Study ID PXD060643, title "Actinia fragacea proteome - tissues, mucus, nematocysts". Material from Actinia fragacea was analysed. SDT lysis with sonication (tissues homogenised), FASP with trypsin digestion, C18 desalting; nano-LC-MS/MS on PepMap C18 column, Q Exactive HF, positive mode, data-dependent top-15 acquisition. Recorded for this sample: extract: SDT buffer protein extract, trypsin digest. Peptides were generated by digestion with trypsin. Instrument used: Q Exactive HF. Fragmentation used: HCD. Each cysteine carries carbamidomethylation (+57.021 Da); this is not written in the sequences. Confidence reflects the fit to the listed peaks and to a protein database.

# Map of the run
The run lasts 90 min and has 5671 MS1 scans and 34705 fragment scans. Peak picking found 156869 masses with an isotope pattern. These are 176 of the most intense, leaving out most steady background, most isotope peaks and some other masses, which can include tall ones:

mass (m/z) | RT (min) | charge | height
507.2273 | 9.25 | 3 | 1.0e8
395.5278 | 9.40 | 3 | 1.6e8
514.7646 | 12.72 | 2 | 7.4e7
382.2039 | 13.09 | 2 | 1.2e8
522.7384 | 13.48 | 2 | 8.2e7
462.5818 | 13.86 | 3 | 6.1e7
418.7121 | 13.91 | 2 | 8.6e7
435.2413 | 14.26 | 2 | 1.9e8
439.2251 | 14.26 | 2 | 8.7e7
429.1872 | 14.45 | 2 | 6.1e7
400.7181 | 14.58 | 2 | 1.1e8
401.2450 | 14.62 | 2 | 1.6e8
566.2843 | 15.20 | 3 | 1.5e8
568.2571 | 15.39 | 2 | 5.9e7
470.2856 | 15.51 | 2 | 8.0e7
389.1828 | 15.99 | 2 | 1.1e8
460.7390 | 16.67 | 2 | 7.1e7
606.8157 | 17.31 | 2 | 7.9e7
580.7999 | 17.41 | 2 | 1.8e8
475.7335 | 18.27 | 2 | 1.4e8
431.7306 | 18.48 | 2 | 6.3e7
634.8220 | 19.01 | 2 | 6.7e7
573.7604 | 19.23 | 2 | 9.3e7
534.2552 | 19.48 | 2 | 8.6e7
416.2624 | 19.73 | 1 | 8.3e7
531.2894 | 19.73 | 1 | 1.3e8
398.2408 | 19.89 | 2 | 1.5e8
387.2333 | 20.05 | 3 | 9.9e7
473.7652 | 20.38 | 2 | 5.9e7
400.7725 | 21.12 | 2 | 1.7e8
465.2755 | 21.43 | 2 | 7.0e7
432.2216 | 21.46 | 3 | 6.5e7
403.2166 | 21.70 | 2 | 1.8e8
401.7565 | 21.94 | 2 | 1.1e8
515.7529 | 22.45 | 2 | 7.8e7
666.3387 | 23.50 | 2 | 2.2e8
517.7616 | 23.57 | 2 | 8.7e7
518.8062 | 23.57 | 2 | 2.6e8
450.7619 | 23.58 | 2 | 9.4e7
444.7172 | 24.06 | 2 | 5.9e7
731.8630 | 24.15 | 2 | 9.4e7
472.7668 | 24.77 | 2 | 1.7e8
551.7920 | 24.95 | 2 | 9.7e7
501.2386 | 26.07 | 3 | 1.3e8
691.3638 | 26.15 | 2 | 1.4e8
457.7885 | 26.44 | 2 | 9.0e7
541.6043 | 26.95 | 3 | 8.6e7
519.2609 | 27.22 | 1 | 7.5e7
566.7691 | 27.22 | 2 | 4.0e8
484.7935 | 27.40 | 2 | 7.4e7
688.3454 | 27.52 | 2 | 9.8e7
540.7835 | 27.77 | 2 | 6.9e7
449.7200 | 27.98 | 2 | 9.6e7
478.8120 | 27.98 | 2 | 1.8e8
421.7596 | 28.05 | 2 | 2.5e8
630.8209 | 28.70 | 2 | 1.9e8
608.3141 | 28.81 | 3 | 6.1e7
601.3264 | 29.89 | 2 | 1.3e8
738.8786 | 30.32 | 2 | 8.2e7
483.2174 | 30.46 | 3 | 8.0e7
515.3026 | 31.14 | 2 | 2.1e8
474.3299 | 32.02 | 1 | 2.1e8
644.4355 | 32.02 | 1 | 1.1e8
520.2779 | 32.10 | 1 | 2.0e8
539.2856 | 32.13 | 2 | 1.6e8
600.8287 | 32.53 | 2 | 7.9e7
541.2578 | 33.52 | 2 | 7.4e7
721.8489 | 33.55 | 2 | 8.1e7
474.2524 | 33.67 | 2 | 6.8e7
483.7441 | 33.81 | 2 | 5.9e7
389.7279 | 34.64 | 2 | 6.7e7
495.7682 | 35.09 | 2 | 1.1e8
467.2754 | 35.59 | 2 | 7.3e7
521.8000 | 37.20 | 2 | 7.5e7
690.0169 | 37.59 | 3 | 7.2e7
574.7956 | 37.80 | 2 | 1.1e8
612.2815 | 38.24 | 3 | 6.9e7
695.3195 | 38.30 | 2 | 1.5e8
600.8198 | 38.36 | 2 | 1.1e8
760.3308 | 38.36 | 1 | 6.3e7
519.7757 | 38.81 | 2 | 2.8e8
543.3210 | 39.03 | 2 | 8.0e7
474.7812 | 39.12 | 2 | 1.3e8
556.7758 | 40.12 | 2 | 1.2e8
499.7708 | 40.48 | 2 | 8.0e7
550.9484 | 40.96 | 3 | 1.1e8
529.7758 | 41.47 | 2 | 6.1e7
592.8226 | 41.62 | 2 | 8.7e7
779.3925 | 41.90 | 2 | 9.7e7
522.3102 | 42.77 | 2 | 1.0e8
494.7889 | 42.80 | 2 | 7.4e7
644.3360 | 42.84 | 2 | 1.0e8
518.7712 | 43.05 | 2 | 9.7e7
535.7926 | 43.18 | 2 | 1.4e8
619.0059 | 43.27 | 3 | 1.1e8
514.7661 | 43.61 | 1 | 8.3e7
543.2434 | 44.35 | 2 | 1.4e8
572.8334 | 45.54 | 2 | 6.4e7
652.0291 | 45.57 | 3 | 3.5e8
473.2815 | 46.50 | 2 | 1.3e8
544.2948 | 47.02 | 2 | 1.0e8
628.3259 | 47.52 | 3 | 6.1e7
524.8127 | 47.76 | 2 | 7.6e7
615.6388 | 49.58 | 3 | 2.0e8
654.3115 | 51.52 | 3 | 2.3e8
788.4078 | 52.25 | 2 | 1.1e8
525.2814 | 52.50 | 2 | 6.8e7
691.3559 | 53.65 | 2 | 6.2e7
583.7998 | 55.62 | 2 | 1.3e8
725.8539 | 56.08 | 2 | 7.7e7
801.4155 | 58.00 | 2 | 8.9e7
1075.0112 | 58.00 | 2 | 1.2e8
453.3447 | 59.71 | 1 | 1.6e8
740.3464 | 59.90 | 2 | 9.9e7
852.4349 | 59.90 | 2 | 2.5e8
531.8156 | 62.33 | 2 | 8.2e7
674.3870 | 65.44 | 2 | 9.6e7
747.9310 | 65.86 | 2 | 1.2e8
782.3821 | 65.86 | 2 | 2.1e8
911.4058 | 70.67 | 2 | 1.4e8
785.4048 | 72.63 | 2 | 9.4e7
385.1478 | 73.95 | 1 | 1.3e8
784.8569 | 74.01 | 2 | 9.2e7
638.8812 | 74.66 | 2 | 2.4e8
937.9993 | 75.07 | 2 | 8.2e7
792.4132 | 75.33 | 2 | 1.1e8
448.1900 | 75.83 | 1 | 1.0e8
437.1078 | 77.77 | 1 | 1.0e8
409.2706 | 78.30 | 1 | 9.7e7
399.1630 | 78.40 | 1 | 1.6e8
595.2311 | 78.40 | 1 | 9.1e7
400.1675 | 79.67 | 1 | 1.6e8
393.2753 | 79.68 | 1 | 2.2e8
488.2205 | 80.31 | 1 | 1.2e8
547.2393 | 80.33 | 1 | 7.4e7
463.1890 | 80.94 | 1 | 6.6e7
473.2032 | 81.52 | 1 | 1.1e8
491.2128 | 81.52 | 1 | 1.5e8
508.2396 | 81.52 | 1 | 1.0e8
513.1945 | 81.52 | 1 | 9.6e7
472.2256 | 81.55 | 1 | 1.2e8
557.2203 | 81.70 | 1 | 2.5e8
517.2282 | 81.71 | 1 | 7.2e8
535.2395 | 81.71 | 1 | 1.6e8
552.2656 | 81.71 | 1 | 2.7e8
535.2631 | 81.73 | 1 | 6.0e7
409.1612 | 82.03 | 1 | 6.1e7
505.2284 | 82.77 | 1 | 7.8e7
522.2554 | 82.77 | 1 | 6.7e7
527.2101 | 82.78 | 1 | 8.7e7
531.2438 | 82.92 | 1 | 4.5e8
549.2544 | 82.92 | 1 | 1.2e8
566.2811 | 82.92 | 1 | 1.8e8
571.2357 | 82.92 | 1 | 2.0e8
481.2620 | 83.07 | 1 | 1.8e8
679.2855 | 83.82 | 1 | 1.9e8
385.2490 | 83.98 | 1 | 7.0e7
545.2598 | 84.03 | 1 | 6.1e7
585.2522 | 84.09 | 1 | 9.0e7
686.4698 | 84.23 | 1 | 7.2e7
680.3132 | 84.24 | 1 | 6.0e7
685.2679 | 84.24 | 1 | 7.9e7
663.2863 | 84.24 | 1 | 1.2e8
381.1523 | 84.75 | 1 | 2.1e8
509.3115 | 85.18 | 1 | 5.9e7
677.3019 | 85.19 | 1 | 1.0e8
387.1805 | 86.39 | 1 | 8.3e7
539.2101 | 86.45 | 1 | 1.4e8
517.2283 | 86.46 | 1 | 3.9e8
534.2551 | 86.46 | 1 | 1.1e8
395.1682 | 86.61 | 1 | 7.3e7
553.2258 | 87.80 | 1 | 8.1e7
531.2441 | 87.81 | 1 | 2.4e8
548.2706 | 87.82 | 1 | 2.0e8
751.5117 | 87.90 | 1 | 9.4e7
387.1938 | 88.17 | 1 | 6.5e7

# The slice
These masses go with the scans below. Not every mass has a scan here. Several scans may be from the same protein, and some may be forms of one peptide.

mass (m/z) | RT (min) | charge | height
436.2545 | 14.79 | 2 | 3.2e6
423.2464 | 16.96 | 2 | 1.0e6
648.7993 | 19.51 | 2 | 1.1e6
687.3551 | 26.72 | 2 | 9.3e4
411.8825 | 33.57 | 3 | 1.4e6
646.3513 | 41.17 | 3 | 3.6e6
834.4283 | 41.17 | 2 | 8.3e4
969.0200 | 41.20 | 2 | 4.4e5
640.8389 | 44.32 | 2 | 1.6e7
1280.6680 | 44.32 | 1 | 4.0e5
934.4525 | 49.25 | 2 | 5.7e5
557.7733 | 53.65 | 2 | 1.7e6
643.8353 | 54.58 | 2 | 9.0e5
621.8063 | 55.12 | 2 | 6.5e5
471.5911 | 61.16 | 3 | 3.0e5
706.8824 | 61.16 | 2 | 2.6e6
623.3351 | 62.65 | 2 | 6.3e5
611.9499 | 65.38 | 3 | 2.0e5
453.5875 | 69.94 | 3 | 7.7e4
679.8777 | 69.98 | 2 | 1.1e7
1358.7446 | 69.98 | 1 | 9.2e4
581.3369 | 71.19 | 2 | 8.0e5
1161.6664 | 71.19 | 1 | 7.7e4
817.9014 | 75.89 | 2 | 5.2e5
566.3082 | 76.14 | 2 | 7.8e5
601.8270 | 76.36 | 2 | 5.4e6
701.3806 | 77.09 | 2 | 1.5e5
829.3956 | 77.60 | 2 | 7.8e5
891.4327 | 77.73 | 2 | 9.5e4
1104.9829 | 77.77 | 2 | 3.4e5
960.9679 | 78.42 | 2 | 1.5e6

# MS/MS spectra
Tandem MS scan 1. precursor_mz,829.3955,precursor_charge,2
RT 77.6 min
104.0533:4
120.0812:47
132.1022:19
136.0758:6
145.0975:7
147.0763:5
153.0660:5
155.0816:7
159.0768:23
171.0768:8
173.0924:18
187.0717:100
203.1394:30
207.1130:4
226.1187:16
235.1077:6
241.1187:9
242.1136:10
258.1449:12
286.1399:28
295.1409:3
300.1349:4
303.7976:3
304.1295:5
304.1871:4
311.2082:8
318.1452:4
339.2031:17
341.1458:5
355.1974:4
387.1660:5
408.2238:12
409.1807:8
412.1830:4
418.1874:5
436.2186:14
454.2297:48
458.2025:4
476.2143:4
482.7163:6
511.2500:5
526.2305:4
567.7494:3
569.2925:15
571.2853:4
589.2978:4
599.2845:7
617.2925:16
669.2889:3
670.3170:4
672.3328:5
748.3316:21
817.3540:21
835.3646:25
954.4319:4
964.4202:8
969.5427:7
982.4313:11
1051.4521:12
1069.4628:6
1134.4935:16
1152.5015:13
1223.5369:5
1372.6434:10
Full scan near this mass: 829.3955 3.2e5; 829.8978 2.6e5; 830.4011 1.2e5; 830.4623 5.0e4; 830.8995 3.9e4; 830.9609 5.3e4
Candidate peptides:
1) DAVPGALDYMSFSTAL (moderate, 70%)
2) something else (very weak, 30%)
From: Alpha-actinin-1-like (LOC116297027, A0A6P8HXB0, Actinia tenebrosa), if the peptide is right
Marked peaks:
104.0533	imm(M)
120.0812	imm(F)
132.1022	y(1)
136.0758	imm(Y)
159.0768	a(2)
187.0717	b(2)
203.1394	y(2)
226.1187	PGA internal
258.1449	a(3)
286.1399	b(3)
304.1871	y(3)
339.2031	PGAL internal
454.2297	PGALD internal
511.2500	b(6)
617.2925	PGALDY internal
1372.6434	y(13)

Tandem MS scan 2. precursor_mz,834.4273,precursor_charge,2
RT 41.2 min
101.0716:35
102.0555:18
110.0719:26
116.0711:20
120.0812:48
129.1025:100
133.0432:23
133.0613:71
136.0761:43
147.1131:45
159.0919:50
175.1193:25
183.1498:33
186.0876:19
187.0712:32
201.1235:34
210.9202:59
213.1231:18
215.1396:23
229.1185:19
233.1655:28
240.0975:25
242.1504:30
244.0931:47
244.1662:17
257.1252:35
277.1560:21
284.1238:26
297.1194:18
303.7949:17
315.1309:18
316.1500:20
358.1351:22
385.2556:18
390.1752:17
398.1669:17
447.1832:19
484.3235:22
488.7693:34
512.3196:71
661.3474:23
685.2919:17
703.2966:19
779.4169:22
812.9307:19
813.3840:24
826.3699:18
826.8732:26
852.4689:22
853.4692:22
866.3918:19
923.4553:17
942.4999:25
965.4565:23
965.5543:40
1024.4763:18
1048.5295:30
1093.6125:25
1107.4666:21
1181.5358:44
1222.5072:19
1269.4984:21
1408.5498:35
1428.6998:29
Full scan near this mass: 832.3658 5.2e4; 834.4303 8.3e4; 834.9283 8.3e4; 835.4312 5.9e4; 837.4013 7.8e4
Candidate peptides:
1) KANVVGPWIQQQGEN (strong, 85%)
2) something else (very weak, 15%)
From: Alpha-actinin-1-like (LOC116297027, A0A6P8HXB0, Actinia tenebrosa)
Marked peaks:
101.0716	imm(Q)
102.0555	imm(E)
133.0613	y(1)
159.0919	imm(W)
244.0931	y(2)-H2O
297.1194	QGE-H2O internal
315.1309	QGE internal
447.1832	y(4)
484.3235	a(5)
512.3196	b(5)
685.2919	y(6)-H2O
703.2966	y(6)
852.4689	b(8)
853.4692	b(8) isotope
965.5543	b(9)
1093.6125	b(10)

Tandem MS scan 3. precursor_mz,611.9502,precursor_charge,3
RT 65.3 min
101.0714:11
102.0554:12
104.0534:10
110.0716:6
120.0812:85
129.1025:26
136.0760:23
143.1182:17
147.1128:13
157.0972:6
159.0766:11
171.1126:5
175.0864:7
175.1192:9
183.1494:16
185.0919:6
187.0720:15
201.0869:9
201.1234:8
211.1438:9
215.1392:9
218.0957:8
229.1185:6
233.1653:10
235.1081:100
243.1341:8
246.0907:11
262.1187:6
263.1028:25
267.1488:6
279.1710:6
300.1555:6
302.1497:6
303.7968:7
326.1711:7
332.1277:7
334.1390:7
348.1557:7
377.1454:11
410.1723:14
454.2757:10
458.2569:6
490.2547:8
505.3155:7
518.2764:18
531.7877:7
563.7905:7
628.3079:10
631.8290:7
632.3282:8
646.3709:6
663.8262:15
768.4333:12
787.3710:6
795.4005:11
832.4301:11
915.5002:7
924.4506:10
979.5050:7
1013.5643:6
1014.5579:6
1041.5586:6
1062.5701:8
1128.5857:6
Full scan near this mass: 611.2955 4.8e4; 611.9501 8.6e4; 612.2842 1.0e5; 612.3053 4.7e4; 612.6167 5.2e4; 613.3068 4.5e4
Candidate peptides:
1) DFNMAEFFGEKPVM[Oxidation]R (very strong, 99%)
From: Uncharacterized protein LOC116306116 (LOC116306116, A0A6P8IXB5, Actinia tenebrosa)
Marked peaks:
102.0554	imm(E)
104.0534	imm(M)
120.0812	imm(F)
159.0766	GE-CO internal
175.1192	y(1)
187.0720	GE internal
201.0869	AE internal
218.0957	NM-CO internal
235.1081	a(2)
246.0907	NM internal
262.1187	FN internal
263.1028	b(2)
332.1277	MAE internal
334.1390	FGE internal
348.1557	AEF internal
377.1454	b(3)
454.2757	y(4)-CH4SO
458.2569	y(8)-CH4SO^2
490.2547	y(8)^2
518.2764	y(4)
531.7877	y(9)-CH4SO^2
563.7905	y(9)^2
628.3079	y(10)^2
631.8290	y(11)-CH4SO^2
632.3282	y(11)-CH4SO^2 isotope
646.3709	y(5)
663.8262	y(11)^2
768.4333	y(7)-CH4SO
832.4301	y(7)
915.5002	y(8)-CH4SO
979.5050	y(8)
1062.5701	y(9)-CH4SO

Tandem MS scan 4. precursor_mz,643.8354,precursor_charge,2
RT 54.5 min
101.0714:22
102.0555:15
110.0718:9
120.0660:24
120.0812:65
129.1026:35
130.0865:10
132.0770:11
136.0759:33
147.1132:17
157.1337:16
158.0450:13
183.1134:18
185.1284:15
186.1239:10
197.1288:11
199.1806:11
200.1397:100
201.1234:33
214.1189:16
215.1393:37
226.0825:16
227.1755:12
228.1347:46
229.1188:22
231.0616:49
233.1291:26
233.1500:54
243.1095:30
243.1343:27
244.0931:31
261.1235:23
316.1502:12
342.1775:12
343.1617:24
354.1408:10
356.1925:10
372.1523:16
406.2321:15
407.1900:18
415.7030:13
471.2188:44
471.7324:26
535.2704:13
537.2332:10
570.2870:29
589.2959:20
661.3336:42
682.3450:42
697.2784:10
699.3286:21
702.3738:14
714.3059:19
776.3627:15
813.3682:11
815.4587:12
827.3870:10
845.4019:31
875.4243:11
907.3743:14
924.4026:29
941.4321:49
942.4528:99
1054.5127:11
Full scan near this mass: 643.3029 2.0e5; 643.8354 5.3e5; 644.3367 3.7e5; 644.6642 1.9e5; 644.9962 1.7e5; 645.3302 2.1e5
Candidate peptides:
1) NINEVENQILT (very strong, 99%)
From: Alpha-actinin-1-like (LOC116297027, A0A6P8HXB0, Actinia tenebrosa)
Marked peaks:
101.0714	imm(Q)
102.0555	y(1)-H2O
120.0660	y(1)
200.1397	a(2)
215.1393	y(2)-H2O
228.1347	b(2)
233.1500	y(2)
342.1775	b(3)
343.1617	NEV internal
354.1408	ENQ-H2O internal
356.1925	NQI internal
372.1523	ENQ internal
471.2188	b(4)
570.2870	b(5)
699.3286	b(6)
813.3682	b(7)
924.4026	b(8)-NH3
941.4321	b(8)
1054.5127	b(9)

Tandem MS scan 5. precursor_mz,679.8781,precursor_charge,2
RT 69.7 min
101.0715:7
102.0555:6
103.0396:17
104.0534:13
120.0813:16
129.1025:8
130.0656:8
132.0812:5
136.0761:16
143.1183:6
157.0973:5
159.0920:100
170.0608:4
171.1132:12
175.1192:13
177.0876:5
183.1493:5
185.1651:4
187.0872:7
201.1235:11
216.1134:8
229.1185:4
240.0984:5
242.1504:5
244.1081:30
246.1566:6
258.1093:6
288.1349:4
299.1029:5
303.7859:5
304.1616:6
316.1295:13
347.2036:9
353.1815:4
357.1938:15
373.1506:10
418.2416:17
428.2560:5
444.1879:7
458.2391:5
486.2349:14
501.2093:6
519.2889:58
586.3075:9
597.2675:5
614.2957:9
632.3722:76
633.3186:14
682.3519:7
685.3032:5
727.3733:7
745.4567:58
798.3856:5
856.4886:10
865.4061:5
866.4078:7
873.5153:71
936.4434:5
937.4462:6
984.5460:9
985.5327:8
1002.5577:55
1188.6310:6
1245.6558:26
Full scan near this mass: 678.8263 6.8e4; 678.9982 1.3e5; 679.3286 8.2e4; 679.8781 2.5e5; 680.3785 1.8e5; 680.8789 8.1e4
Candidate peptides:
1) IGWEQLLTATAR (very strong, 99%)
From: Alpha-actinin-1-like (LOC116297027, A0A6P8HXB0, Actinia tenebrosa)
Marked peaks:
101.0715	imm(Q)
102.0555	imm(E)
143.1183	a(2)
159.0920	imm(W)
171.1132	b(2)
175.1192	y(1)
216.1134	GW-CO internal
240.0984	EQ-H2O internal
242.1504	QL internal
244.1081	GW internal
246.1566	y(2)
258.1093	EQ internal
288.1349	WE-CO internal
316.1295	WE internal
347.2036	y(3)
357.1938	b(3)
373.1506	GWE internal
418.2416	y(4)
428.2560	y(8)-H2O^2
444.1879	WEQ internal
458.2391	a(4)
486.2349	b(4)
501.2093	GWEQ internal
519.2889	y(5)
586.3075	y(10)-NH3^2
597.2675	b(5)-NH3
614.2957	b(5)
632.3722	y(6)
727.3733	b(6)
745.4567	y(7)
856.4886	y(8)-NH3
873.5153	y(8)
984.5460	y(9)-H2O
985.5327	y(9)-NH3
1002.5577	y(9)
1188.6310	y(10)
1245.6558	y(11)

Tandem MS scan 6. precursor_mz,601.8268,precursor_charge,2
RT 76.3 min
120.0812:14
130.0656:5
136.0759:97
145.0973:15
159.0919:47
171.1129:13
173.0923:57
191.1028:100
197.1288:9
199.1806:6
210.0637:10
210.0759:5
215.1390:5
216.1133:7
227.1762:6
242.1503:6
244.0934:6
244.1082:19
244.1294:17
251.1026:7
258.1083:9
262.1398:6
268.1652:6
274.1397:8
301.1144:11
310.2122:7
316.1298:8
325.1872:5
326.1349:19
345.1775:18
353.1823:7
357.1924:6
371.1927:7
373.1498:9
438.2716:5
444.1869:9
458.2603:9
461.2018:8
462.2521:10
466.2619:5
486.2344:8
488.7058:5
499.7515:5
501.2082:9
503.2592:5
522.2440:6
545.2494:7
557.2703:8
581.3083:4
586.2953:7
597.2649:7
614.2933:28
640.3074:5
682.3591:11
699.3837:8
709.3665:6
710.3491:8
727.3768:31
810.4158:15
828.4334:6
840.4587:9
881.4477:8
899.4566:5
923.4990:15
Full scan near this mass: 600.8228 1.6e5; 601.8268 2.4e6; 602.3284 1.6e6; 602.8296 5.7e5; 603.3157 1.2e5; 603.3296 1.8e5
Relative to scan 5, this peptide measures about 156.10 Da lighter. The peaks in common include that scan's b(2), b(3), b(4), b(5) and b(6). Shifted by that mass: that scan's y(3) to 191.1028 (y(2) here), y(4) to 262.1398 (y(3) here).
Candidate peptides:
1) IGWEQLLTATA (very strong, 99%)
From: Alpha-actinin-1-like (LOC116297027, A0A6P8HXB0, Actinia tenebrosa)
Marked peaks:
159.0919	imm(W)
171.1129	b(2)
173.0923	y(2)-H2O
191.1028	y(2)
197.1288	LT-H2O internal
199.1806	LL-CO internal
215.1390	LT internal
216.1133	GW-CO internal
227.1762	LL internal
242.1503	QL internal
244.1082	GW internal
244.1294	y(3)-H2O
258.1083	EQ internal
262.1398	y(3)
274.1397	TAT internal
316.1298	WE internal
345.1775	y(4)-H2O
353.1823	EQL-H2O internal
357.1924	b(3)
371.1927	EQL internal
373.1498	GWE internal
444.1869	WEQ internal
458.2603	y(5)-H2O
486.2344	b(4)
501.2082	GWEQ internal
557.2703	WEQL internal
586.2953	a(5)
597.2649	b(5)-NH3
614.2933	b(5)
699.3837	a(6)
709.3665	b(6)-H2O
710.3491	b(6)-NH3
727.3768	b(6)
840.4587	b(7)
923.4990	b(8)-H2O

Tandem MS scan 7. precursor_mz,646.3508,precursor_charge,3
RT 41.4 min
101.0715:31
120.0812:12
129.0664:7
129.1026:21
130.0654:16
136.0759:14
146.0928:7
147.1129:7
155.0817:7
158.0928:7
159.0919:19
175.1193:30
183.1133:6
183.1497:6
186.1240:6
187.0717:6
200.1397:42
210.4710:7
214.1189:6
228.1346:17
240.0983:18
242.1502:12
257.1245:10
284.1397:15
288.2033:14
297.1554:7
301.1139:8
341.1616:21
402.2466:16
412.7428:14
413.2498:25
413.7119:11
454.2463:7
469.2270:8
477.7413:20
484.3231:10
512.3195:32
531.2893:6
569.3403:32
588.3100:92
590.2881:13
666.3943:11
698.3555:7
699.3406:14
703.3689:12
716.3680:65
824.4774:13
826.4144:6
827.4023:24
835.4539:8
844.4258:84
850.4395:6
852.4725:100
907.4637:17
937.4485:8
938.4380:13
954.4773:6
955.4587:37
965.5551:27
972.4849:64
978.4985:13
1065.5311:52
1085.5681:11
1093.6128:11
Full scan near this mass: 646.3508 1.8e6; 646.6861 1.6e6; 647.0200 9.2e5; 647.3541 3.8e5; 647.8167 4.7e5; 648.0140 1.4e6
Relative to scan 2, the neutral mass is about 269.19 Da heavier. The two peak together, so the shorter may have broken off the longer in the ion source. Recurring here: that scan's b(5), b(8), b(9) and b(10). Shifted by that mass: that scan's y(1) to 402.2466 (y(3) here), y(4) to 716.3680 (y(6) here), y(6) to 972.4849 (y(8) here).
Candidate peptides:
1) KANVVGPWIQQQGENLR (very strong, 99%)
From: Alpha-actinin-1-like (LOC116297027, A0A6P8HXB0, Actinia tenebrosa)
Marked peaks:
101.0715	imm(Q)
155.0817	GP internal
158.0928	y(1)-NH3
159.0919	imm(W)
175.1193	y(1)
183.1133	b(2)-NH3
186.1240	NV-CO internal
187.0717	GE internal
200.1397	b(2)
214.1189	NV internal
242.1502	IQ internal
257.1245	QQ internal
284.1397	PW internal
288.2033	y(2)
297.1554	b(3)-NH3
301.1139	GEN internal
341.1616	GPW internal
402.2466	y(3)
413.2498	b(4)
413.7119	y(7)-H2O^2
454.2463	GPWI internal
477.7413	y(8)-H2O^2
484.3231	a(5)
512.3195	b(5)
531.2893	y(4)
569.3403	b(6)
588.3100	y(5)
666.3943	b(7)
698.3555	y(6)-H2O
699.3406	y(6)-NH3
716.3680	y(6)
824.4774	a(8)
826.4144	y(7)-H2O
827.4023	y(7)-NH3
835.4539	b(8)-NH3
844.4258	y(7)
852.4725	b(8)
954.4773	y(8)-H2O
955.4587	y(8)-NH3
965.5551	b(9)
972.4849	y(8)
1085.5681	y(9)
1093.6128	b(10)
Probably mixed in: NISAGFLGQETR [z=2] - b(2) 228.1346, y(5) 590.2881, y(6) 703.3689, y(7) 850.4395, y(8) 907.4637, y(9) 978.4985, y(10) 1065.5311

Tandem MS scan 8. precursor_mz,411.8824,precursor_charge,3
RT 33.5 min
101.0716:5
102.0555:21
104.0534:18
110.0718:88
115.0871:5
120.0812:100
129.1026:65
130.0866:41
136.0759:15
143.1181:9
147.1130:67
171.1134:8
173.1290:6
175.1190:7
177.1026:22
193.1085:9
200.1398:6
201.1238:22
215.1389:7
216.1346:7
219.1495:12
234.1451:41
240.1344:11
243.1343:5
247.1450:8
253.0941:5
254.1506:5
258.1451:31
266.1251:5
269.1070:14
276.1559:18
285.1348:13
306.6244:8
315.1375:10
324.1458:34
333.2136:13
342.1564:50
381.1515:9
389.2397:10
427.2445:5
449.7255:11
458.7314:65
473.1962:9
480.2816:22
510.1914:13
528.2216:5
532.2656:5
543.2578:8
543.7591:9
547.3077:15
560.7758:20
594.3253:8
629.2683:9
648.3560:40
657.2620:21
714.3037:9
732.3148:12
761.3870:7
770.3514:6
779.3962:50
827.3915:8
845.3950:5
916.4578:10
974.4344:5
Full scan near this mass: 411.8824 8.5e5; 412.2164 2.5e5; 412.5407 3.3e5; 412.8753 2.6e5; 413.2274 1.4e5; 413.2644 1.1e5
Candidate peptides:
1) IGFHMTGTLEK (very strong, 99%)
From: Alpha-actinin-1-like (LOC116297027, A0A6P8HXB0, Actinia tenebrosa)
Marked peaks:
102.0555	imm(E)
104.0534	imm(M)
110.0718	imm(H)
120.0812	imm(F)
129.1026	y(1)-H2O
130.0866	y(1)-NH3
143.1181	a(2)
147.1130	y(1)
171.1134	b(2)
215.1389	TL internal
243.1343	LE internal
258.1451	y(2)-H2O
269.1070	HM internal
276.1559	y(2)
285.1348	FH internal
342.1564	GFH internal
389.2397	y(3)
449.7255	y(8)-H2O^2
458.7314	y(8)^2
473.1962	GFHM internal
532.2656	y(9)^2
547.3077	y(5)
560.7758	y(10)^2
648.3560	y(6)
761.3870	y(7)-H2O
779.3962	y(7)
827.3915	b(8)-H2O
845.3950	b(8)
916.4578	y(8)

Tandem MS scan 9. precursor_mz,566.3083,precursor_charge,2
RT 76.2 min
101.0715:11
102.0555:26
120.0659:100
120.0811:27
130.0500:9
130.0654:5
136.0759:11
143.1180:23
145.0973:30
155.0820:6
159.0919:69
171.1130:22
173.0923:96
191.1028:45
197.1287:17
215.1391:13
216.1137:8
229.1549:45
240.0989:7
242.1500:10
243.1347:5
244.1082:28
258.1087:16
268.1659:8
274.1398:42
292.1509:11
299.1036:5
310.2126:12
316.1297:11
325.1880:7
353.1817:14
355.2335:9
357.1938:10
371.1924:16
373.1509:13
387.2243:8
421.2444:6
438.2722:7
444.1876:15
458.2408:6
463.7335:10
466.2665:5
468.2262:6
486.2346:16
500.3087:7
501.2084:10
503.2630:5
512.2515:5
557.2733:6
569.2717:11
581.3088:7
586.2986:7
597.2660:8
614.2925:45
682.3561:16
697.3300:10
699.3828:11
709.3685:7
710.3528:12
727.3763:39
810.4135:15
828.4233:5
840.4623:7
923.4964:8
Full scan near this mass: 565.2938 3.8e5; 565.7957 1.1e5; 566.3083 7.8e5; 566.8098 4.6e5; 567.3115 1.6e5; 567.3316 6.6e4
Compared with scan 6, the neutral mass is about 71.04 Da lighter. The peaks in common include that scan's b(2), b(3), b(4), b(5), b(6) and b(7). Shifted by that mass: that scan's y(2) to 120.0659 (y(1) here), y(3) to 191.1028 (y(2) here).
Candidate peptides:
1) IGWEQLLTAT (very strong, 99%)
From: Alpha-actinin-1-like (LOC116297027, A0A6P8HXB0, Actinia tenebrosa)
Marked peaks:
101.0715	imm(Q)
102.0555	y(1)-H2O
120.0659	y(1)
143.1180	a(2)
159.0919	imm(W)
171.1130	b(2)
173.0923	y(2)-H2O
191.1028	y(2)
197.1287	LT-H2O internal
215.1391	LT internal
216.1137	GW-CO internal
240.0989	EQ-H2O internal
242.1500	QL internal
244.1082	GW internal
258.1087	EQ internal
274.1398	y(3)-H2O
292.1509	y(3)
316.1297	WE internal
353.1817	EQL-H2O internal
355.2335	QLL internal
357.1938	b(3)
371.1924	EQL internal
373.1509	GWE internal
387.2243	y(4)-H2O
444.1876	WEQ internal
458.2408	a(4)
468.2262	b(4)-H2O
486.2346	b(4)
500.3087	y(5)-H2O
501.2084	GWEQ internal
557.2733	WEQL internal
586.2986	a(5)
597.2660	b(5)-NH3
614.2925	b(5)
699.3828	a(6)
709.3685	b(6)-H2O
710.3528	b(6)-NH3
727.3763	b(6)
840.4623	b(7)
923.4964	b(8)-H2O

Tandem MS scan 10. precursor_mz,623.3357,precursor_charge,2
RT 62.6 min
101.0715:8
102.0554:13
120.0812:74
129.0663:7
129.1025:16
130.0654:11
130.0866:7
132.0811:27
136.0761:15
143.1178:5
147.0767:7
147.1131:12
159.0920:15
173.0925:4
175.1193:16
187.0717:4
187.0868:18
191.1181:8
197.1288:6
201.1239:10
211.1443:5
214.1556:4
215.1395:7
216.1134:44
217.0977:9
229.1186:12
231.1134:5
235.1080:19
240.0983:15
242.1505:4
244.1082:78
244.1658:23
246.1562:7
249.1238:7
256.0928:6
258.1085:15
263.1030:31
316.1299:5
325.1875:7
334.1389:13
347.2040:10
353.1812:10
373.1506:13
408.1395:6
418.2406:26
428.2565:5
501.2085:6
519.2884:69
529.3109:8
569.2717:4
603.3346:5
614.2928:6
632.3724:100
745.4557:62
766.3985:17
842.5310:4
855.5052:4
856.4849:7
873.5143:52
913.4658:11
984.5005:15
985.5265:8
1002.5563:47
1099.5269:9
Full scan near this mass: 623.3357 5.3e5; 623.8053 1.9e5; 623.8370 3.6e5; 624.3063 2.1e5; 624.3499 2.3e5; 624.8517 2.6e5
Compared with scan 5, the neutral mass is about 113.08 Da lighter. The peaks in common include that scan's y(2), y(3), y(4), y(5), y(6), y(7), y(8) and y(9). Shifted by that mass: scan 5's b(3) to 244.1082 (b(2) here), b(4) to 373.1506 (b(3) here), b(5) to 501.2085 (b(4) here), b(6) to 614.2928 (b(5) here).
Candidate peptides:
1) GWEQLLTATAR (very strong, 99%)
From: Alpha-actinin-1-like (LOC116297027, A0A6P8HXB0, Actinia tenebrosa)
Marked peaks:
101.0715	imm(Q)
102.0554	imm(E)
159.0920	imm(W)
173.0925	TA internal
175.1193	y(1)
197.1288	LT-H2O internal
214.1556	QL-CO internal
215.1395	LT internal
216.1134	a(2)
240.0983	EQ-H2O internal
242.1505	QL internal
244.1082	b(2)
246.1562	y(2)
258.1085	EQ internal
316.1299	WE internal
347.2040	y(3)
373.1506	b(3)
418.2406	y(4)
428.2565	y(8)-H2O^2
501.2085	b(4)
519.2884	y(5)
614.2928	b(5)
632.3724	y(6)
745.4557	y(7)
855.5052	y(8)-H2O
856.4849	y(8)-NH3
873.5143	y(8)
985.5265	y(9)-NH3
1002.5563	y(9)

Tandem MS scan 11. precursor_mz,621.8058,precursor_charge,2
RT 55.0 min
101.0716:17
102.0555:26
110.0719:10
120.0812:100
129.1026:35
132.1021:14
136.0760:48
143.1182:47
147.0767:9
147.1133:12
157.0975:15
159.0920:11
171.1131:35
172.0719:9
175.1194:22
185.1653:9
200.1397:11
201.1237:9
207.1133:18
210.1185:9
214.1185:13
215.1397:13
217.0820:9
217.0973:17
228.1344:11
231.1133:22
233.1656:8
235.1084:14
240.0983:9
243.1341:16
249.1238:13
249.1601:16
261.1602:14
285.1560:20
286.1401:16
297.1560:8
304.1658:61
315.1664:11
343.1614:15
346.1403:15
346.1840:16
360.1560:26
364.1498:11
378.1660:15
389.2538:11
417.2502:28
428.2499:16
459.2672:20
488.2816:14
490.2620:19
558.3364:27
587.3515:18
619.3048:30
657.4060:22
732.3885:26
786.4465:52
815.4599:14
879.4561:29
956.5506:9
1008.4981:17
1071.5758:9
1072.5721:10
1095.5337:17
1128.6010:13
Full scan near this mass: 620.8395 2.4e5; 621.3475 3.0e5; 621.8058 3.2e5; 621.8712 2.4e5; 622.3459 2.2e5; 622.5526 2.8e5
Candidate peptides:
1) FSEFLESIDR (very strong, 99%)
From: Uncharacterized protein LOC116306116 (LOC116306116, A0A6P8IXB5, Actinia tenebrosa)
Marked peaks:
102.0555	imm(E)
120.0812	imm(F)
175.1194	y(1)
207.1133	a(2)
217.0973	b(2)-H2O
235.1084	b(2)
346.1403	b(3)-H2O
364.1498	b(3)
490.2620	y(4)
619.3048	y(5)
732.3885	y(6)
879.4561	y(7)
1008.4981	y(8)
1095.5337	y(9)

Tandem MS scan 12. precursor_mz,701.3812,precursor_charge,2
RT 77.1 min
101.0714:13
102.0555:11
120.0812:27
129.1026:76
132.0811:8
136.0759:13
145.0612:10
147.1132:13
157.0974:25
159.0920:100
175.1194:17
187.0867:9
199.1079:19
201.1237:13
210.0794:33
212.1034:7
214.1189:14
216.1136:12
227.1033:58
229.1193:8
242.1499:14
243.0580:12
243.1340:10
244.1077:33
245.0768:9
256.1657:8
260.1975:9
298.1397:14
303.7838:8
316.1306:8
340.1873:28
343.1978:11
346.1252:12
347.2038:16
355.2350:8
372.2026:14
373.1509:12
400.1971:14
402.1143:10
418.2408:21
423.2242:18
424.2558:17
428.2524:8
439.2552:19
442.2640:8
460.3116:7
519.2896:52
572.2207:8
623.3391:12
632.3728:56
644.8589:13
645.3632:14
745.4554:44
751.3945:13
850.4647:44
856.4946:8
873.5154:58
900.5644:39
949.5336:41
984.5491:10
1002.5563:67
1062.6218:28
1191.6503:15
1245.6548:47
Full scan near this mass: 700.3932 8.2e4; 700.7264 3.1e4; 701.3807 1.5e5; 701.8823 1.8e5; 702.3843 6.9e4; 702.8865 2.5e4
Relative to scan 5, the neutral mass is about 43.01 Da heavier. Shared peaks include scan 5's y(3), y(4), y(5), y(6), y(7), y(8), y(9) and y(11). Shifted by that mass: that scan's b(2) to 214.1189, b(3) to 400.1971.
Candidate peptides:
1) [Carbamyl]-IGWEQLLTATAR (strong, 85%)
2) something else (very weak, 15%)
From: Alpha-actinin-1-like (LOC116297027, A0A6P8HXB0, Actinia tenebrosa)
Marked peaks:
101.0714	imm(Q)
102.0555	imm(E)
129.1026	a(1)
157.0974	b(1)
159.0920	imm(W)
175.1194	y(1)
214.1189	b(2)
216.1136	GW-CO internal
242.1499	QL internal
244.1077	GW internal
316.1306	WE internal
347.2038	y(3)
355.2350	QLL internal
372.2026	a(3)
373.1509	GWE internal
400.1971	b(3)
418.2408	y(4)
428.2524	y(8)-H2O^2
519.2896	y(5)
623.3391	y(11)^2
632.3728	y(6)
745.4554	y(7)
856.4946	y(8)-NH3
873.5154	y(8)
984.5491	y(9)-H2O
1002.5563	y(9)
1245.6548	y(11)

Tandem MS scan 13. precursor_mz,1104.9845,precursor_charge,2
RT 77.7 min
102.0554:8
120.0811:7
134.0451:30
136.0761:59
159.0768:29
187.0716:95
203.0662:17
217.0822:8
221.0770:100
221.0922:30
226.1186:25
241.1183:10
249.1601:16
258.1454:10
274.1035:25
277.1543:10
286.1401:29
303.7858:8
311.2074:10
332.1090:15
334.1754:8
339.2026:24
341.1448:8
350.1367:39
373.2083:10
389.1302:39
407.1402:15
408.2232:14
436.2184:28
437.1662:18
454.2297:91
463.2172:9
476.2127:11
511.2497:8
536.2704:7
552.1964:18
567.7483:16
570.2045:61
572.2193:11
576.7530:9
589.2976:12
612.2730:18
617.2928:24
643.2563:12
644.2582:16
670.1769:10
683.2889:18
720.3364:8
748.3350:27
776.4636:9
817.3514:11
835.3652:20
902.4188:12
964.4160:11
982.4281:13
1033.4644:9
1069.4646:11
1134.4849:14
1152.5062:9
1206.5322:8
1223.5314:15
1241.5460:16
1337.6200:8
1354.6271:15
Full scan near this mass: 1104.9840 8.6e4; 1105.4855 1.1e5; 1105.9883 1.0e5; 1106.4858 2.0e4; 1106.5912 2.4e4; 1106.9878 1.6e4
Candidate peptides:
1) DAVPGALDYMSFSTALYGESD (strong, 95%)
2) DAVPAGLDYMSFSTALYGESD (very weak, 5%)
From: Alpha-actinin-1-like (LOC116297027, A0A6P8HXB0, Actinia tenebrosa)
Marked peaks (first sequence):
102.0554	imm(E)
120.0811	imm(F)
134.0451	y(1)
136.0761	imm(Y)
159.0768	a(2)
187.0716	b(2)
203.0662	y(2)-H2O
217.0822	ES internal
221.0770	y(2)
221.0922	YG internal
226.1186	PGA internal
249.1601	LY-CO internal
258.1454	a(3)
274.1035	GES internal
277.1543	LY internal
286.1401	b(3)
332.1090	y(3)-H2O
334.1754	LYG internal
339.2026	PGAL internal
350.1367	YGE internal
373.2083	STAL internal
389.1302	y(4)-H2O
407.1402	y(4)
437.1662	YGES internal
454.2297	PGALD internal
463.2172	ALDY internal
511.2497	b(6)
552.1964	y(5)-H2O
570.2045	y(5)
617.2928	PGALDY internal
683.2889	y(6)
902.4188	b(9)
1033.4644	b(10)

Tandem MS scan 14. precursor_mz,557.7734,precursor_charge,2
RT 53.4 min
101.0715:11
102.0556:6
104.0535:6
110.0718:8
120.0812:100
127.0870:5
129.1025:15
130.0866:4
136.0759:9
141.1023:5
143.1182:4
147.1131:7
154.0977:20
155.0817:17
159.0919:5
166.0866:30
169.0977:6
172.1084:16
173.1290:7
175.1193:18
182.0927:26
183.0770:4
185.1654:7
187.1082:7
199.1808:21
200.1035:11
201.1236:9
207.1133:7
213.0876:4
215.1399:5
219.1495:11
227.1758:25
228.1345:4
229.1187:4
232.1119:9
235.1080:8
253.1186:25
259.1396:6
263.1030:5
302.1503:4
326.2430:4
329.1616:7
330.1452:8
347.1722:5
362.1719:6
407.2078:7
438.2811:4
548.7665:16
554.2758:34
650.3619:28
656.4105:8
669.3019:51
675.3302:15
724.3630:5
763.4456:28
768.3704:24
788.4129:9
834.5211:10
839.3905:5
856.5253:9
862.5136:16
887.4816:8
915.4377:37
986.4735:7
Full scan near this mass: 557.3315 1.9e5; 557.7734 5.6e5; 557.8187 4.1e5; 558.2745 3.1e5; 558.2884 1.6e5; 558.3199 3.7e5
Candidate peptides:
1) QAFVDFMTR (very strong, 99%)
From: Alpha-actinin-1-like (LOC116297027, A0A6P8HXB0, Actinia tenebrosa)
Marked peaks:
101.0715	a(1)
104.0535	imm(M)
120.0812	imm(F)
172.1084	a(2)
175.1193	y(1)
182.0927	b(2)-H2O
183.0770	b(2)-NH3
200.1035	b(2)
235.1080	DF-CO internal
259.1396	y(2)-NH3
263.1030	DF internal
329.1616	b(3)-H2O
330.1452	b(3)-NH3
347.1722	b(3)
362.1719	FVD internal
407.2078	y(3)
548.7665	parent-H2O^2
554.2758	y(4)
669.3019	y(5)
768.3704	y(6)
915.4377	y(7)
986.4735	y(8)

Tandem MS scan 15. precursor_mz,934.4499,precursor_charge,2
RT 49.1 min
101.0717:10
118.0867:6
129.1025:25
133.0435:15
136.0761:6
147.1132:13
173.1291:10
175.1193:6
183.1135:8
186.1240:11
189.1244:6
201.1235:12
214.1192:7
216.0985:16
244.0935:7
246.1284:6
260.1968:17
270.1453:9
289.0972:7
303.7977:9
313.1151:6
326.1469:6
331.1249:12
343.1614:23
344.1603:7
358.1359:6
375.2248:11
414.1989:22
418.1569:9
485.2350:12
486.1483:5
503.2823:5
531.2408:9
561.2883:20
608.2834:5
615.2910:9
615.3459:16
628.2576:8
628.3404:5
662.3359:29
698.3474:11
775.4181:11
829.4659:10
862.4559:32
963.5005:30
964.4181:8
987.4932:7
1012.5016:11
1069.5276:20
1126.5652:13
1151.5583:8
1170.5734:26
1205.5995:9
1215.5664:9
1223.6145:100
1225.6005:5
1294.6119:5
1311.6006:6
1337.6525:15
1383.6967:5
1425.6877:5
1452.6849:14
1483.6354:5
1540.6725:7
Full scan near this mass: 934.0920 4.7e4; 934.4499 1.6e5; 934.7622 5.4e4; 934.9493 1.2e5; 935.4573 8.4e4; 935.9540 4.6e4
Candidate peptides:
1) LSSQDNPYTSLTGEDIK (very strong, 99%)
From: Alpha-actinin-1-like (LOC116297027, A0A6P8HXB0, Actinia tenebrosa)
Marked peaks:
101.0717	imm(Q)
129.1025	y(1)-H2O
136.0761	imm(Y)
147.1132	y(1)
173.1291	a(2)
183.1135	b(2)-H2O
201.1235	b(2)
216.0985	SQ internal
244.0935	QD internal
260.1968	y(2)
270.1453	b(3)-H2O
313.1151	SQD-H2O internal
331.1249	SQD internal
358.1359	QDN internal
375.2248	y(3)
418.1569	SSQD internal
531.2408	b(5)
561.2883	y(5)
628.2576	b(6)-NH3
662.3359	y(6)
775.4181	y(7)
862.4559	y(8)
963.5005	y(9)
1126.5652	y(10)
1205.5995	y(11)-H2O
1223.6145	y(11)
1337.6525	y(12)
1452.6849	y(13)

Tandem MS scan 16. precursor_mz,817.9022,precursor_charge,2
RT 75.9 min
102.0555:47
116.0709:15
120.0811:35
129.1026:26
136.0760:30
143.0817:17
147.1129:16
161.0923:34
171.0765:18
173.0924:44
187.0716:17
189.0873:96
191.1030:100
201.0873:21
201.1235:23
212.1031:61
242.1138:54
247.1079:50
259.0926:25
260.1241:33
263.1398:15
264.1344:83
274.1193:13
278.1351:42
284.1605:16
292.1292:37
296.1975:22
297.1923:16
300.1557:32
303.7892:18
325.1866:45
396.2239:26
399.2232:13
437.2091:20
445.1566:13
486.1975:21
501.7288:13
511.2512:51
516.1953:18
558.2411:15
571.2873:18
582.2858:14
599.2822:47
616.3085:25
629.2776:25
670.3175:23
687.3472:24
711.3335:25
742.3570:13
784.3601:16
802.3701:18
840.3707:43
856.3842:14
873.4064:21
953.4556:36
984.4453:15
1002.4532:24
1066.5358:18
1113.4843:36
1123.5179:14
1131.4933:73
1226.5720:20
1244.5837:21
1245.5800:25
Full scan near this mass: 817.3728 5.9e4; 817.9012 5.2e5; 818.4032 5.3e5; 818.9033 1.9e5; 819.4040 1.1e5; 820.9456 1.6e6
Candidate peptides:
1) QYPNIADAEELLSTA (very strong, 99%)
From: Uncharacterized protein LOC116306116 (LOC116306116, A0A6P8IXB5, Actinia tenebrosa)
Marked peaks:
102.0555	imm(E)
136.0760	imm(Y)
161.0923	ST-CO internal
171.0765	ST-H2O internal
173.0924	y(2)-H2O
187.0716	AD internal
189.0873	ST internal
191.1030	y(2)
201.0873	AE internal
201.1235	LS internal
212.1031	PN internal
259.0926	EE internal
260.1241	y(3)-H2O
264.1344	a(2)
274.1193	b(2)-H2O
278.1351	y(3)
292.1292	b(2)
300.1557	IAD internal
325.1866	PNI internal
396.2239	PNIA internal
445.1566	DAEE internal
486.1975	b(4)-NH3
511.2512	PNIAD internal
582.2858	PNIADA internal
599.2822	b(5)-NH3
616.3085	b(5)
670.3175	b(6)-NH3
687.3472	b(6)
784.3601	b(7)-H2O
802.3701	b(7)
856.3842	b(8)-NH3
873.4064	b(8)
984.4453	b(9)-H2O
1002.4532	b(9)
1113.4843	b(10)-H2O
1131.4933	b(10)
1226.5720	b(11)-H2O
1244.5837	b(11)
1245.5800	b(11) isotope

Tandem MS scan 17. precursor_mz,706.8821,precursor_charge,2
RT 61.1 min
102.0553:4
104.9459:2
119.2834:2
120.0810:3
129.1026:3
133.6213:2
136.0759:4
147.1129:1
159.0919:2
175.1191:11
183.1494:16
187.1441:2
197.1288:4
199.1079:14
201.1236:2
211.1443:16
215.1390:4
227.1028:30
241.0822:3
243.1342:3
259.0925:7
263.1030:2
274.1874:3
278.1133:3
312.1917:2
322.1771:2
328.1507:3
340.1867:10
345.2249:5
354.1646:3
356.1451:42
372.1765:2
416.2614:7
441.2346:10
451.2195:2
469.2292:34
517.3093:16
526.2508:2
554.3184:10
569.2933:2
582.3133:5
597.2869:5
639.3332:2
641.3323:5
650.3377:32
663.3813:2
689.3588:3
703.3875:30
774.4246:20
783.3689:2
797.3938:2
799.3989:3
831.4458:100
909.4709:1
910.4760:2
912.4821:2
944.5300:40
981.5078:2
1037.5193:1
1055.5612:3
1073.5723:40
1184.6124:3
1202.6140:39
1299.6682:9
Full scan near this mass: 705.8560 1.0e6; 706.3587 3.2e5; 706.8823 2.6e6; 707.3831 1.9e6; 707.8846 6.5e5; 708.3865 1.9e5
Candidate peptides:
1) LPEELGAWTAAVR (very strong, 99%)
From: Uncharacterized protein LOC116306116 (LOC116306116, A0A6P8IXB5, Actinia tenebrosa)
Marked peaks:
102.0553	imm(E)
159.0919	imm(W)
175.1191	y(1)
183.1494	a(2)
199.1079	PE-CO internal
211.1443	b(2)
215.1390	EL-CO internal
227.1028	PE internal
241.0822	EE-H2O internal
243.1342	EL internal
259.0925	EE internal
274.1874	y(2)
312.1917	a(3)
322.1771	b(3)-H2O
340.1867	b(3)
345.2249	y(3)
354.1646	EEL-H2O internal
356.1451	PEE internal
372.1765	EEL internal
416.2614	y(4)
441.2346	a(4)
451.2195	b(4)-H2O
469.2292	b(4)
517.3093	y(5)
526.2508	PEELG internal
554.3184	a(5)
582.3133	b(5)
597.2869	PEELGA internal
639.3332	b(6)
641.3323	y(12)-H2O^2
650.3377	y(12)^2
703.3875	y(6)
774.4246	y(7)
831.4458	y(8)
944.5300	y(9)
1055.5612	y(10)-H2O
1073.5723	y(10)
1184.6124	y(11)-H2O
1202.6140	y(11)
1299.6682	y(12)

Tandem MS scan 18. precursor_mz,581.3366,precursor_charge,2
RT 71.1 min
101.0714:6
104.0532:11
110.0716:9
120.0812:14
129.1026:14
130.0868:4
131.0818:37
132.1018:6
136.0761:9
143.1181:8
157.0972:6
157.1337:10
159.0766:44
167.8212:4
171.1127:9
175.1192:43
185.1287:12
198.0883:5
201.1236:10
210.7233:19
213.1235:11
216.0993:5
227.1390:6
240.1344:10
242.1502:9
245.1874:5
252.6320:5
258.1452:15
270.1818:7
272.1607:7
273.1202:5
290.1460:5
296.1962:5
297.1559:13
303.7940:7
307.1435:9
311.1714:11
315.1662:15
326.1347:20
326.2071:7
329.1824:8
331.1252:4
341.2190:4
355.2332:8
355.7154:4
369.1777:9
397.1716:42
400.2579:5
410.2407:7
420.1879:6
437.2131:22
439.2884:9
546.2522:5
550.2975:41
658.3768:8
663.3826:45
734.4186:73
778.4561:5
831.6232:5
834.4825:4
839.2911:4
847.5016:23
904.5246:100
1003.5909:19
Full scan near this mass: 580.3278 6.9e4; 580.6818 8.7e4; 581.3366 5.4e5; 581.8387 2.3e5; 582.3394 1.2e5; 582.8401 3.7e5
Candidate peptides:
1) SAVGLALLFDR (very strong, 99%)
From: Uncharacterized protein LOC116306116 (LOC116306116, A0A6P8IXB5, Actinia tenebrosa)
Marked peaks:
120.0812	imm(F)
129.1026	VG-CO internal
131.0818	a(2)
143.1181	AV-CO internal
157.0972	VG internal
157.1337	LA-CO internal
159.0766	b(2)
171.1127	AV internal
175.1192	y(1)
185.1287	LA internal
240.1344	b(3)-H2O
242.1502	GLA internal
258.1452	b(3)
270.1818	VGL internal
273.1202	y(2)-NH3
290.1460	y(2)
297.1559	b(4)-H2O
315.1662	b(4)
341.2190	AVGL internal
355.2332	GLAL internal
410.2407	b(5)-H2O
420.1879	y(3)-NH3
437.2131	y(3)
550.2975	y(4)
663.3826	y(5)
734.4186	y(6)
847.5016	y(7)
904.5246	y(8)
1003.5909	y(9)

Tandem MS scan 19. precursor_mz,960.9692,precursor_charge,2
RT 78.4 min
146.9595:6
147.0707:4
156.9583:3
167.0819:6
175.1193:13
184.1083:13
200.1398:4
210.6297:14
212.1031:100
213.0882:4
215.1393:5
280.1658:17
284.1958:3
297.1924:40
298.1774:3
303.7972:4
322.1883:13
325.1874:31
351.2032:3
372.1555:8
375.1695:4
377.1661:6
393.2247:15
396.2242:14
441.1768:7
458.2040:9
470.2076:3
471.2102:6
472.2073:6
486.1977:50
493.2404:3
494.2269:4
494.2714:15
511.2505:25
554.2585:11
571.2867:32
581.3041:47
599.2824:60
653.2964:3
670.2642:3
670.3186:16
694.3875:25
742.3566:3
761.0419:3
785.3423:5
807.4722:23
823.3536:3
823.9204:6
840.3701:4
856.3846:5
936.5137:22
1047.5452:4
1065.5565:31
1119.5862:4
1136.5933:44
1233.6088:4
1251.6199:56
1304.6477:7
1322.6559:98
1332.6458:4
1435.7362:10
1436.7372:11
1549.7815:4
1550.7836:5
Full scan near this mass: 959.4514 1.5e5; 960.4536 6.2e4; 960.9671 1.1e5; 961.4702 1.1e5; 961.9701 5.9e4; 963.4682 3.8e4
Candidate peptides:
1) [Gln->pyro-Glu]-QYPNIADAEELLSTAFR (very strong, 99%)
From: Uncharacterized protein LOC116306116 (LOC116306116, A0A6P8IXB5, Actinia tenebrosa)
Marked peaks:
175.1193	y(1)
184.1083	PN-CO internal
212.1031	PN internal
322.1883	y(2)
325.1874	PNI internal
372.1555	b(3)
393.2247	y(3)
396.2242	PNIA internal
458.2040	a(4)
486.1977	b(4)
494.2714	y(4)
511.2505	PNIAD internal
571.2867	a(5)
581.3041	y(5)
599.2824	b(5)
653.2964	b(6)-NH3
670.3186	b(6)
694.3875	y(6)
785.3423	b(7)
807.4722	y(7)
823.9204	y(15)^2
856.3846	b(8)
936.5137	y(8)
1047.5452	y(9)-H2O
1065.5565	y(9)
1136.5933	y(10)
1233.6088	y(11)-H2O
1251.6199	y(11)
1304.6477	y(12)-H2O
1322.6559	y(12)
1435.7362	y(13)
1436.7372	y(13) isotope
1549.7815	y(14)
1550.7836	y(14) isotope

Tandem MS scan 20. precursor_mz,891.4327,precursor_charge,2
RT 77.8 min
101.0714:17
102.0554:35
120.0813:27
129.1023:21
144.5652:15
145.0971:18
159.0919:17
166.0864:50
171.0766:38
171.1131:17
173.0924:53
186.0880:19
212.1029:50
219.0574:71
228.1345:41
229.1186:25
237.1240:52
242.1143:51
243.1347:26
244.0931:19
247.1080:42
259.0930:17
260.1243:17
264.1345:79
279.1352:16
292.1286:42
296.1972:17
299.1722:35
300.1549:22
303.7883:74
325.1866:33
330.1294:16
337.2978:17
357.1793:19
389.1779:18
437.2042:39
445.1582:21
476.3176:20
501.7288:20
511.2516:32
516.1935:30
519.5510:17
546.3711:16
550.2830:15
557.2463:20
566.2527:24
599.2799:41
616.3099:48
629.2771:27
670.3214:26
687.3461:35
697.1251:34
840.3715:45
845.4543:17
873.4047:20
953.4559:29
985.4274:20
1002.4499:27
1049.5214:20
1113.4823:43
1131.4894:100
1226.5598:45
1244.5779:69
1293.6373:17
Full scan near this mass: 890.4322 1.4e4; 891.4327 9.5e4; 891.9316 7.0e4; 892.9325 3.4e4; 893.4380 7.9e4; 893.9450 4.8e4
Compared with scan 16, the neutral mass is about 147.06 Da heavier. The peaks in common include that scan's b(2), b(5), b(6), b(8), b(9), b(10) and b(11).
Candidate peptides:
1) QYPNIADAEELLSTAF (very strong, 99%)
From: Uncharacterized protein LOC116306116 (LOC116306116, A0A6P8IXB5, Actinia tenebrosa)
Marked peaks:
101.0714	a(1)
102.0554	imm(E)
120.0813	imm(F)
166.0864	y(1)
237.1240	y(2)
242.1143	STA-H2O internal
260.1243	STA internal
264.1345	a(2)
292.1286	b(2)
299.1722	NIA internal
300.1549	IAD internal
325.1866	PNI internal
330.1294	AEE internal
389.1779	b(3)
445.1582	DAEE internal
511.2516	PNIAD internal
599.2799	b(5)-NH3
616.3099	b(5)
670.3214	b(6)-NH3
687.3461	b(6)
873.4047	b(8)
985.4274	b(9)-NH3
1002.4499	b(9)
1113.4823	b(10)-H2O
1131.4894	b(10)
1226.5598	b(11)-H2O
1244.5779	b(11)

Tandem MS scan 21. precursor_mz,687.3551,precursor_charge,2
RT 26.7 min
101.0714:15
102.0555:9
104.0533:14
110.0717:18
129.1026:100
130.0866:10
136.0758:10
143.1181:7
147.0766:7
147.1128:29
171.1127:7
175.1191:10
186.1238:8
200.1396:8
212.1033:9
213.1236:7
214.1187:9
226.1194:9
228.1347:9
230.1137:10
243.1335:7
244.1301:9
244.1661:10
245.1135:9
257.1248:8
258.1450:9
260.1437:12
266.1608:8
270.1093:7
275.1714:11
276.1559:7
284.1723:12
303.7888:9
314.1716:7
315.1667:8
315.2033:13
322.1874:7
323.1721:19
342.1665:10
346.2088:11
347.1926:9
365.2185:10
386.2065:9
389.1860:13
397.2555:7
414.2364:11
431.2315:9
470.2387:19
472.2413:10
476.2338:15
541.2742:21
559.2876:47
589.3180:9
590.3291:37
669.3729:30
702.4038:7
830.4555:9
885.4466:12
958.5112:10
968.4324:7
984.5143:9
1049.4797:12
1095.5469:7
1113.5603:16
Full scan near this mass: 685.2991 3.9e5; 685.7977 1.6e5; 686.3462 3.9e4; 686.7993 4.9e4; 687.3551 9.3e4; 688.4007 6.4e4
Candidate peptides:
1) MKEVMLEDLHK via the M+1 peak (very strong, 99%)
From: Uncharacterized protein LOC116306116 (LOC116306116, A0A6P8IXB5, Actinia tenebrosa)
Marked peaks:
102.0555	imm(E)
104.0533	imm(M)
110.0717	imm(H)
129.1026	y(1)-H2O
130.0866	y(1)-NH3
147.1128	y(1)
260.1437	b(2)
266.1608	y(2)-H2O
284.1723	y(2)
389.1860	b(3)
397.2555	y(3)
470.2387	b(4)-H2O
885.4466	y(7)
984.5143	y(8)
1095.5469	y(9)-H2O
1113.5603	y(9)

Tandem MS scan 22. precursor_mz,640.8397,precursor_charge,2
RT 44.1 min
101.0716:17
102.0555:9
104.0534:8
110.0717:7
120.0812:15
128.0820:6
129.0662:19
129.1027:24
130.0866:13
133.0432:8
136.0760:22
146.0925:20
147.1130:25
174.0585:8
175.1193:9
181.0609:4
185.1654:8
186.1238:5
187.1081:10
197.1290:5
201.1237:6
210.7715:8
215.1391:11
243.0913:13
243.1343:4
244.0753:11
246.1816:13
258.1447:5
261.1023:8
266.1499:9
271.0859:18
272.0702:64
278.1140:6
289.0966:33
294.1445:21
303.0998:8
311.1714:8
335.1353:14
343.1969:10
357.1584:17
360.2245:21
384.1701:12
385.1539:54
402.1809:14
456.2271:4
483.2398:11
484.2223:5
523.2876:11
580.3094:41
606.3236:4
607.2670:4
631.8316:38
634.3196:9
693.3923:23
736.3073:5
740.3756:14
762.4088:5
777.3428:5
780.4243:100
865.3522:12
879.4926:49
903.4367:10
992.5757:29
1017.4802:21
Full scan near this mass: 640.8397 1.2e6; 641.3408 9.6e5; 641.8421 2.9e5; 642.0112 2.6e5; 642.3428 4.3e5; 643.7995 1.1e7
Candidate peptides:
1) QCLVSLGYNVK (very strong, 99%)
From: Alpha-actinin-1-like (LOC116297027, A0A6P8HXB0, Actinia tenebrosa)
Marked peaks:
101.0716	a(1)
129.1027	y(1)-H2O
130.0866	y(1)-NH3
133.0432	imm(C(cam))
136.0760	imm(Y)
147.1130	y(1)
187.1081	VS internal
201.1237	SL internal
246.1816	y(2)
258.1447	SLG internal
261.1023	a(2)
271.0859	b(2)-H2O
272.0702	b(2)-NH3
278.1140	YN internal
289.0966	b(2)
335.1353	GYN internal
343.1969	y(3)-NH3
360.2245	y(3)
384.1701	b(3)-H2O
385.1539	b(3)-NH3
402.1809	b(3)
483.2398	b(4)-H2O
484.2223	b(4)-NH3
523.2876	y(4)
580.3094	y(5)
631.8316	parent-H2O^2
693.3923	y(6)
740.3756	b(7)-H2O
762.4088	y(7)-H2O
780.4243	y(7)
879.4926	y(8)
903.4367	b(8)-H2O
992.5757	y(9)
1017.4802	b(9)-H2O

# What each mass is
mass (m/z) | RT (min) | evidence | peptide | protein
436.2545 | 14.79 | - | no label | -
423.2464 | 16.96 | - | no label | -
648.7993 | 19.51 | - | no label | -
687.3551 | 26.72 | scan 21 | MKEVMLEDLHK via the M+1 peak | Uncharacterized protein LOC116306116 (A0A6P8IXB5)
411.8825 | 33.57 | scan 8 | IGFHMTGTLEK | Alpha-actinin-1-like (A0A6P8HXB0)
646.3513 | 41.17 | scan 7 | KANVVGPWIQQQGENLR | Alpha-actinin-1-like (A0A6P8HXB0)
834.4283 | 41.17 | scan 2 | KANVVGPWIQQQGEN | Alpha-actinin-1-like (A0A6P8HXB0)
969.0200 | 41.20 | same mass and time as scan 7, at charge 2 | KANVVGPWIQQQGENLR | Alpha-actinin-1-like (A0A6P8HXB0)
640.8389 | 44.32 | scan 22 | QCLVSLGYNVK | Alpha-actinin-1-like (A0A6P8HXB0)
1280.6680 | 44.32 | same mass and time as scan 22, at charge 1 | QCLVSLGYNVK | Alpha-actinin-1-like (A0A6P8HXB0)
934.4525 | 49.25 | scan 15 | LSSQDNPYTSLTGEDIK | Alpha-actinin-1-like (A0A6P8HXB0)
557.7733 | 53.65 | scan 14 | QAFVDFMTR | Alpha-actinin-1-like (A0A6P8HXB0)
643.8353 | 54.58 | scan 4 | NINEVENQILT | Alpha-actinin-1-like (A0A6P8HXB0)
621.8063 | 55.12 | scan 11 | FSEFLESIDR | Uncharacterized protein LOC116306116 (A0A6P8IXB5)
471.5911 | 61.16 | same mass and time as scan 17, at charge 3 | LPEELGAWTAAVR | Uncharacterized protein LOC116306116 (A0A6P8IXB5)
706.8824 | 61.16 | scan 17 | LPEELGAWTAAVR | Uncharacterized protein LOC116306116 (A0A6P8IXB5)
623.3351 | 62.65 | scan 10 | GWEQLLTATAR | Alpha-actinin-1-like (A0A6P8HXB0)
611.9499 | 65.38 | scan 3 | DFNMAEFFGEKPVM[Oxidation]R | Uncharacterized protein LOC116306116 (A0A6P8IXB5)
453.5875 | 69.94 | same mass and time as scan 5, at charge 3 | IGWEQLLTATAR | Alpha-actinin-1-like (A0A6P8HXB0)
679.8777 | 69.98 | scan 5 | IGWEQLLTATAR | Alpha-actinin-1-like (A0A6P8HXB0)
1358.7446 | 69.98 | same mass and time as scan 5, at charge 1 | IGWEQLLTATAR | Alpha-actinin-1-like (A0A6P8HXB0)
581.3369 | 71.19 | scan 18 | SAVGLALLFDR | Uncharacterized protein LOC116306116 (A0A6P8IXB5)
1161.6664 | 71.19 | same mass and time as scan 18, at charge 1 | SAVGLALLFDR | Uncharacterized protein LOC116306116 (A0A6P8IXB5)
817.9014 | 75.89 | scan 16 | QYPNIADAEELLSTA | Uncharacterized protein LOC116306116 (A0A6P8IXB5)
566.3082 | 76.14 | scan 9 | IGWEQLLTAT | Alpha-actinin-1-like (A0A6P8HXB0)
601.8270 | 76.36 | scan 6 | IGWEQLLTATA | Alpha-actinin-1-like (A0A6P8HXB0)
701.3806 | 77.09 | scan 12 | [Carbamyl]-IGWEQLLTATAR | Alpha-actinin-1-like (A0A6P8HXB0)
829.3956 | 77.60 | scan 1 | DAVPGALDYMSFSTAL (uncertain) | Alpha-actinin-1-like (A0A6P8HXB0), if the peptide is right
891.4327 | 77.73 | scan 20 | QYPNIADAEELLSTAF | Uncharacterized protein LOC116306116 (A0A6P8IXB5)
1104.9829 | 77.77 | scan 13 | DAVPGALDYMSFSTALYGESD | Alpha-actinin-1-like (A0A6P8HXB0)
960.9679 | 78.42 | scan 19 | [Gln->pyro-Glu]-QYPNIADAEELLSTAFR | Uncharacterized protein LOC116306116 (A0A6P8IXB5)

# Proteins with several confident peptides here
- Scans 2, 4, 5, 6, 7, 8, 9, 10, 12, 13, 14, 15 and 22: 12 peptides of Alpha-actinin-1-like (LOC116297027, A0A6P8HXB0, Actinia tenebrosa). These scans cover residues 573-589, 626-642, 644-654, 703-725, 761-771, 798-806 and 859-879 of its 880 residues. Scan 1 may belong here too.
- Scans 3, 11, 16, 17, 18, 19, 20 and 21: 8 peptides of Uncharacterized protein LOC116306116 (LOC116306116, A0A6P8IXB5, Actinia tenebrosa). These scans cover residues 99-108, 220-232, 354-368, 400-410, 418-428 and 528-544 of its 558 residues.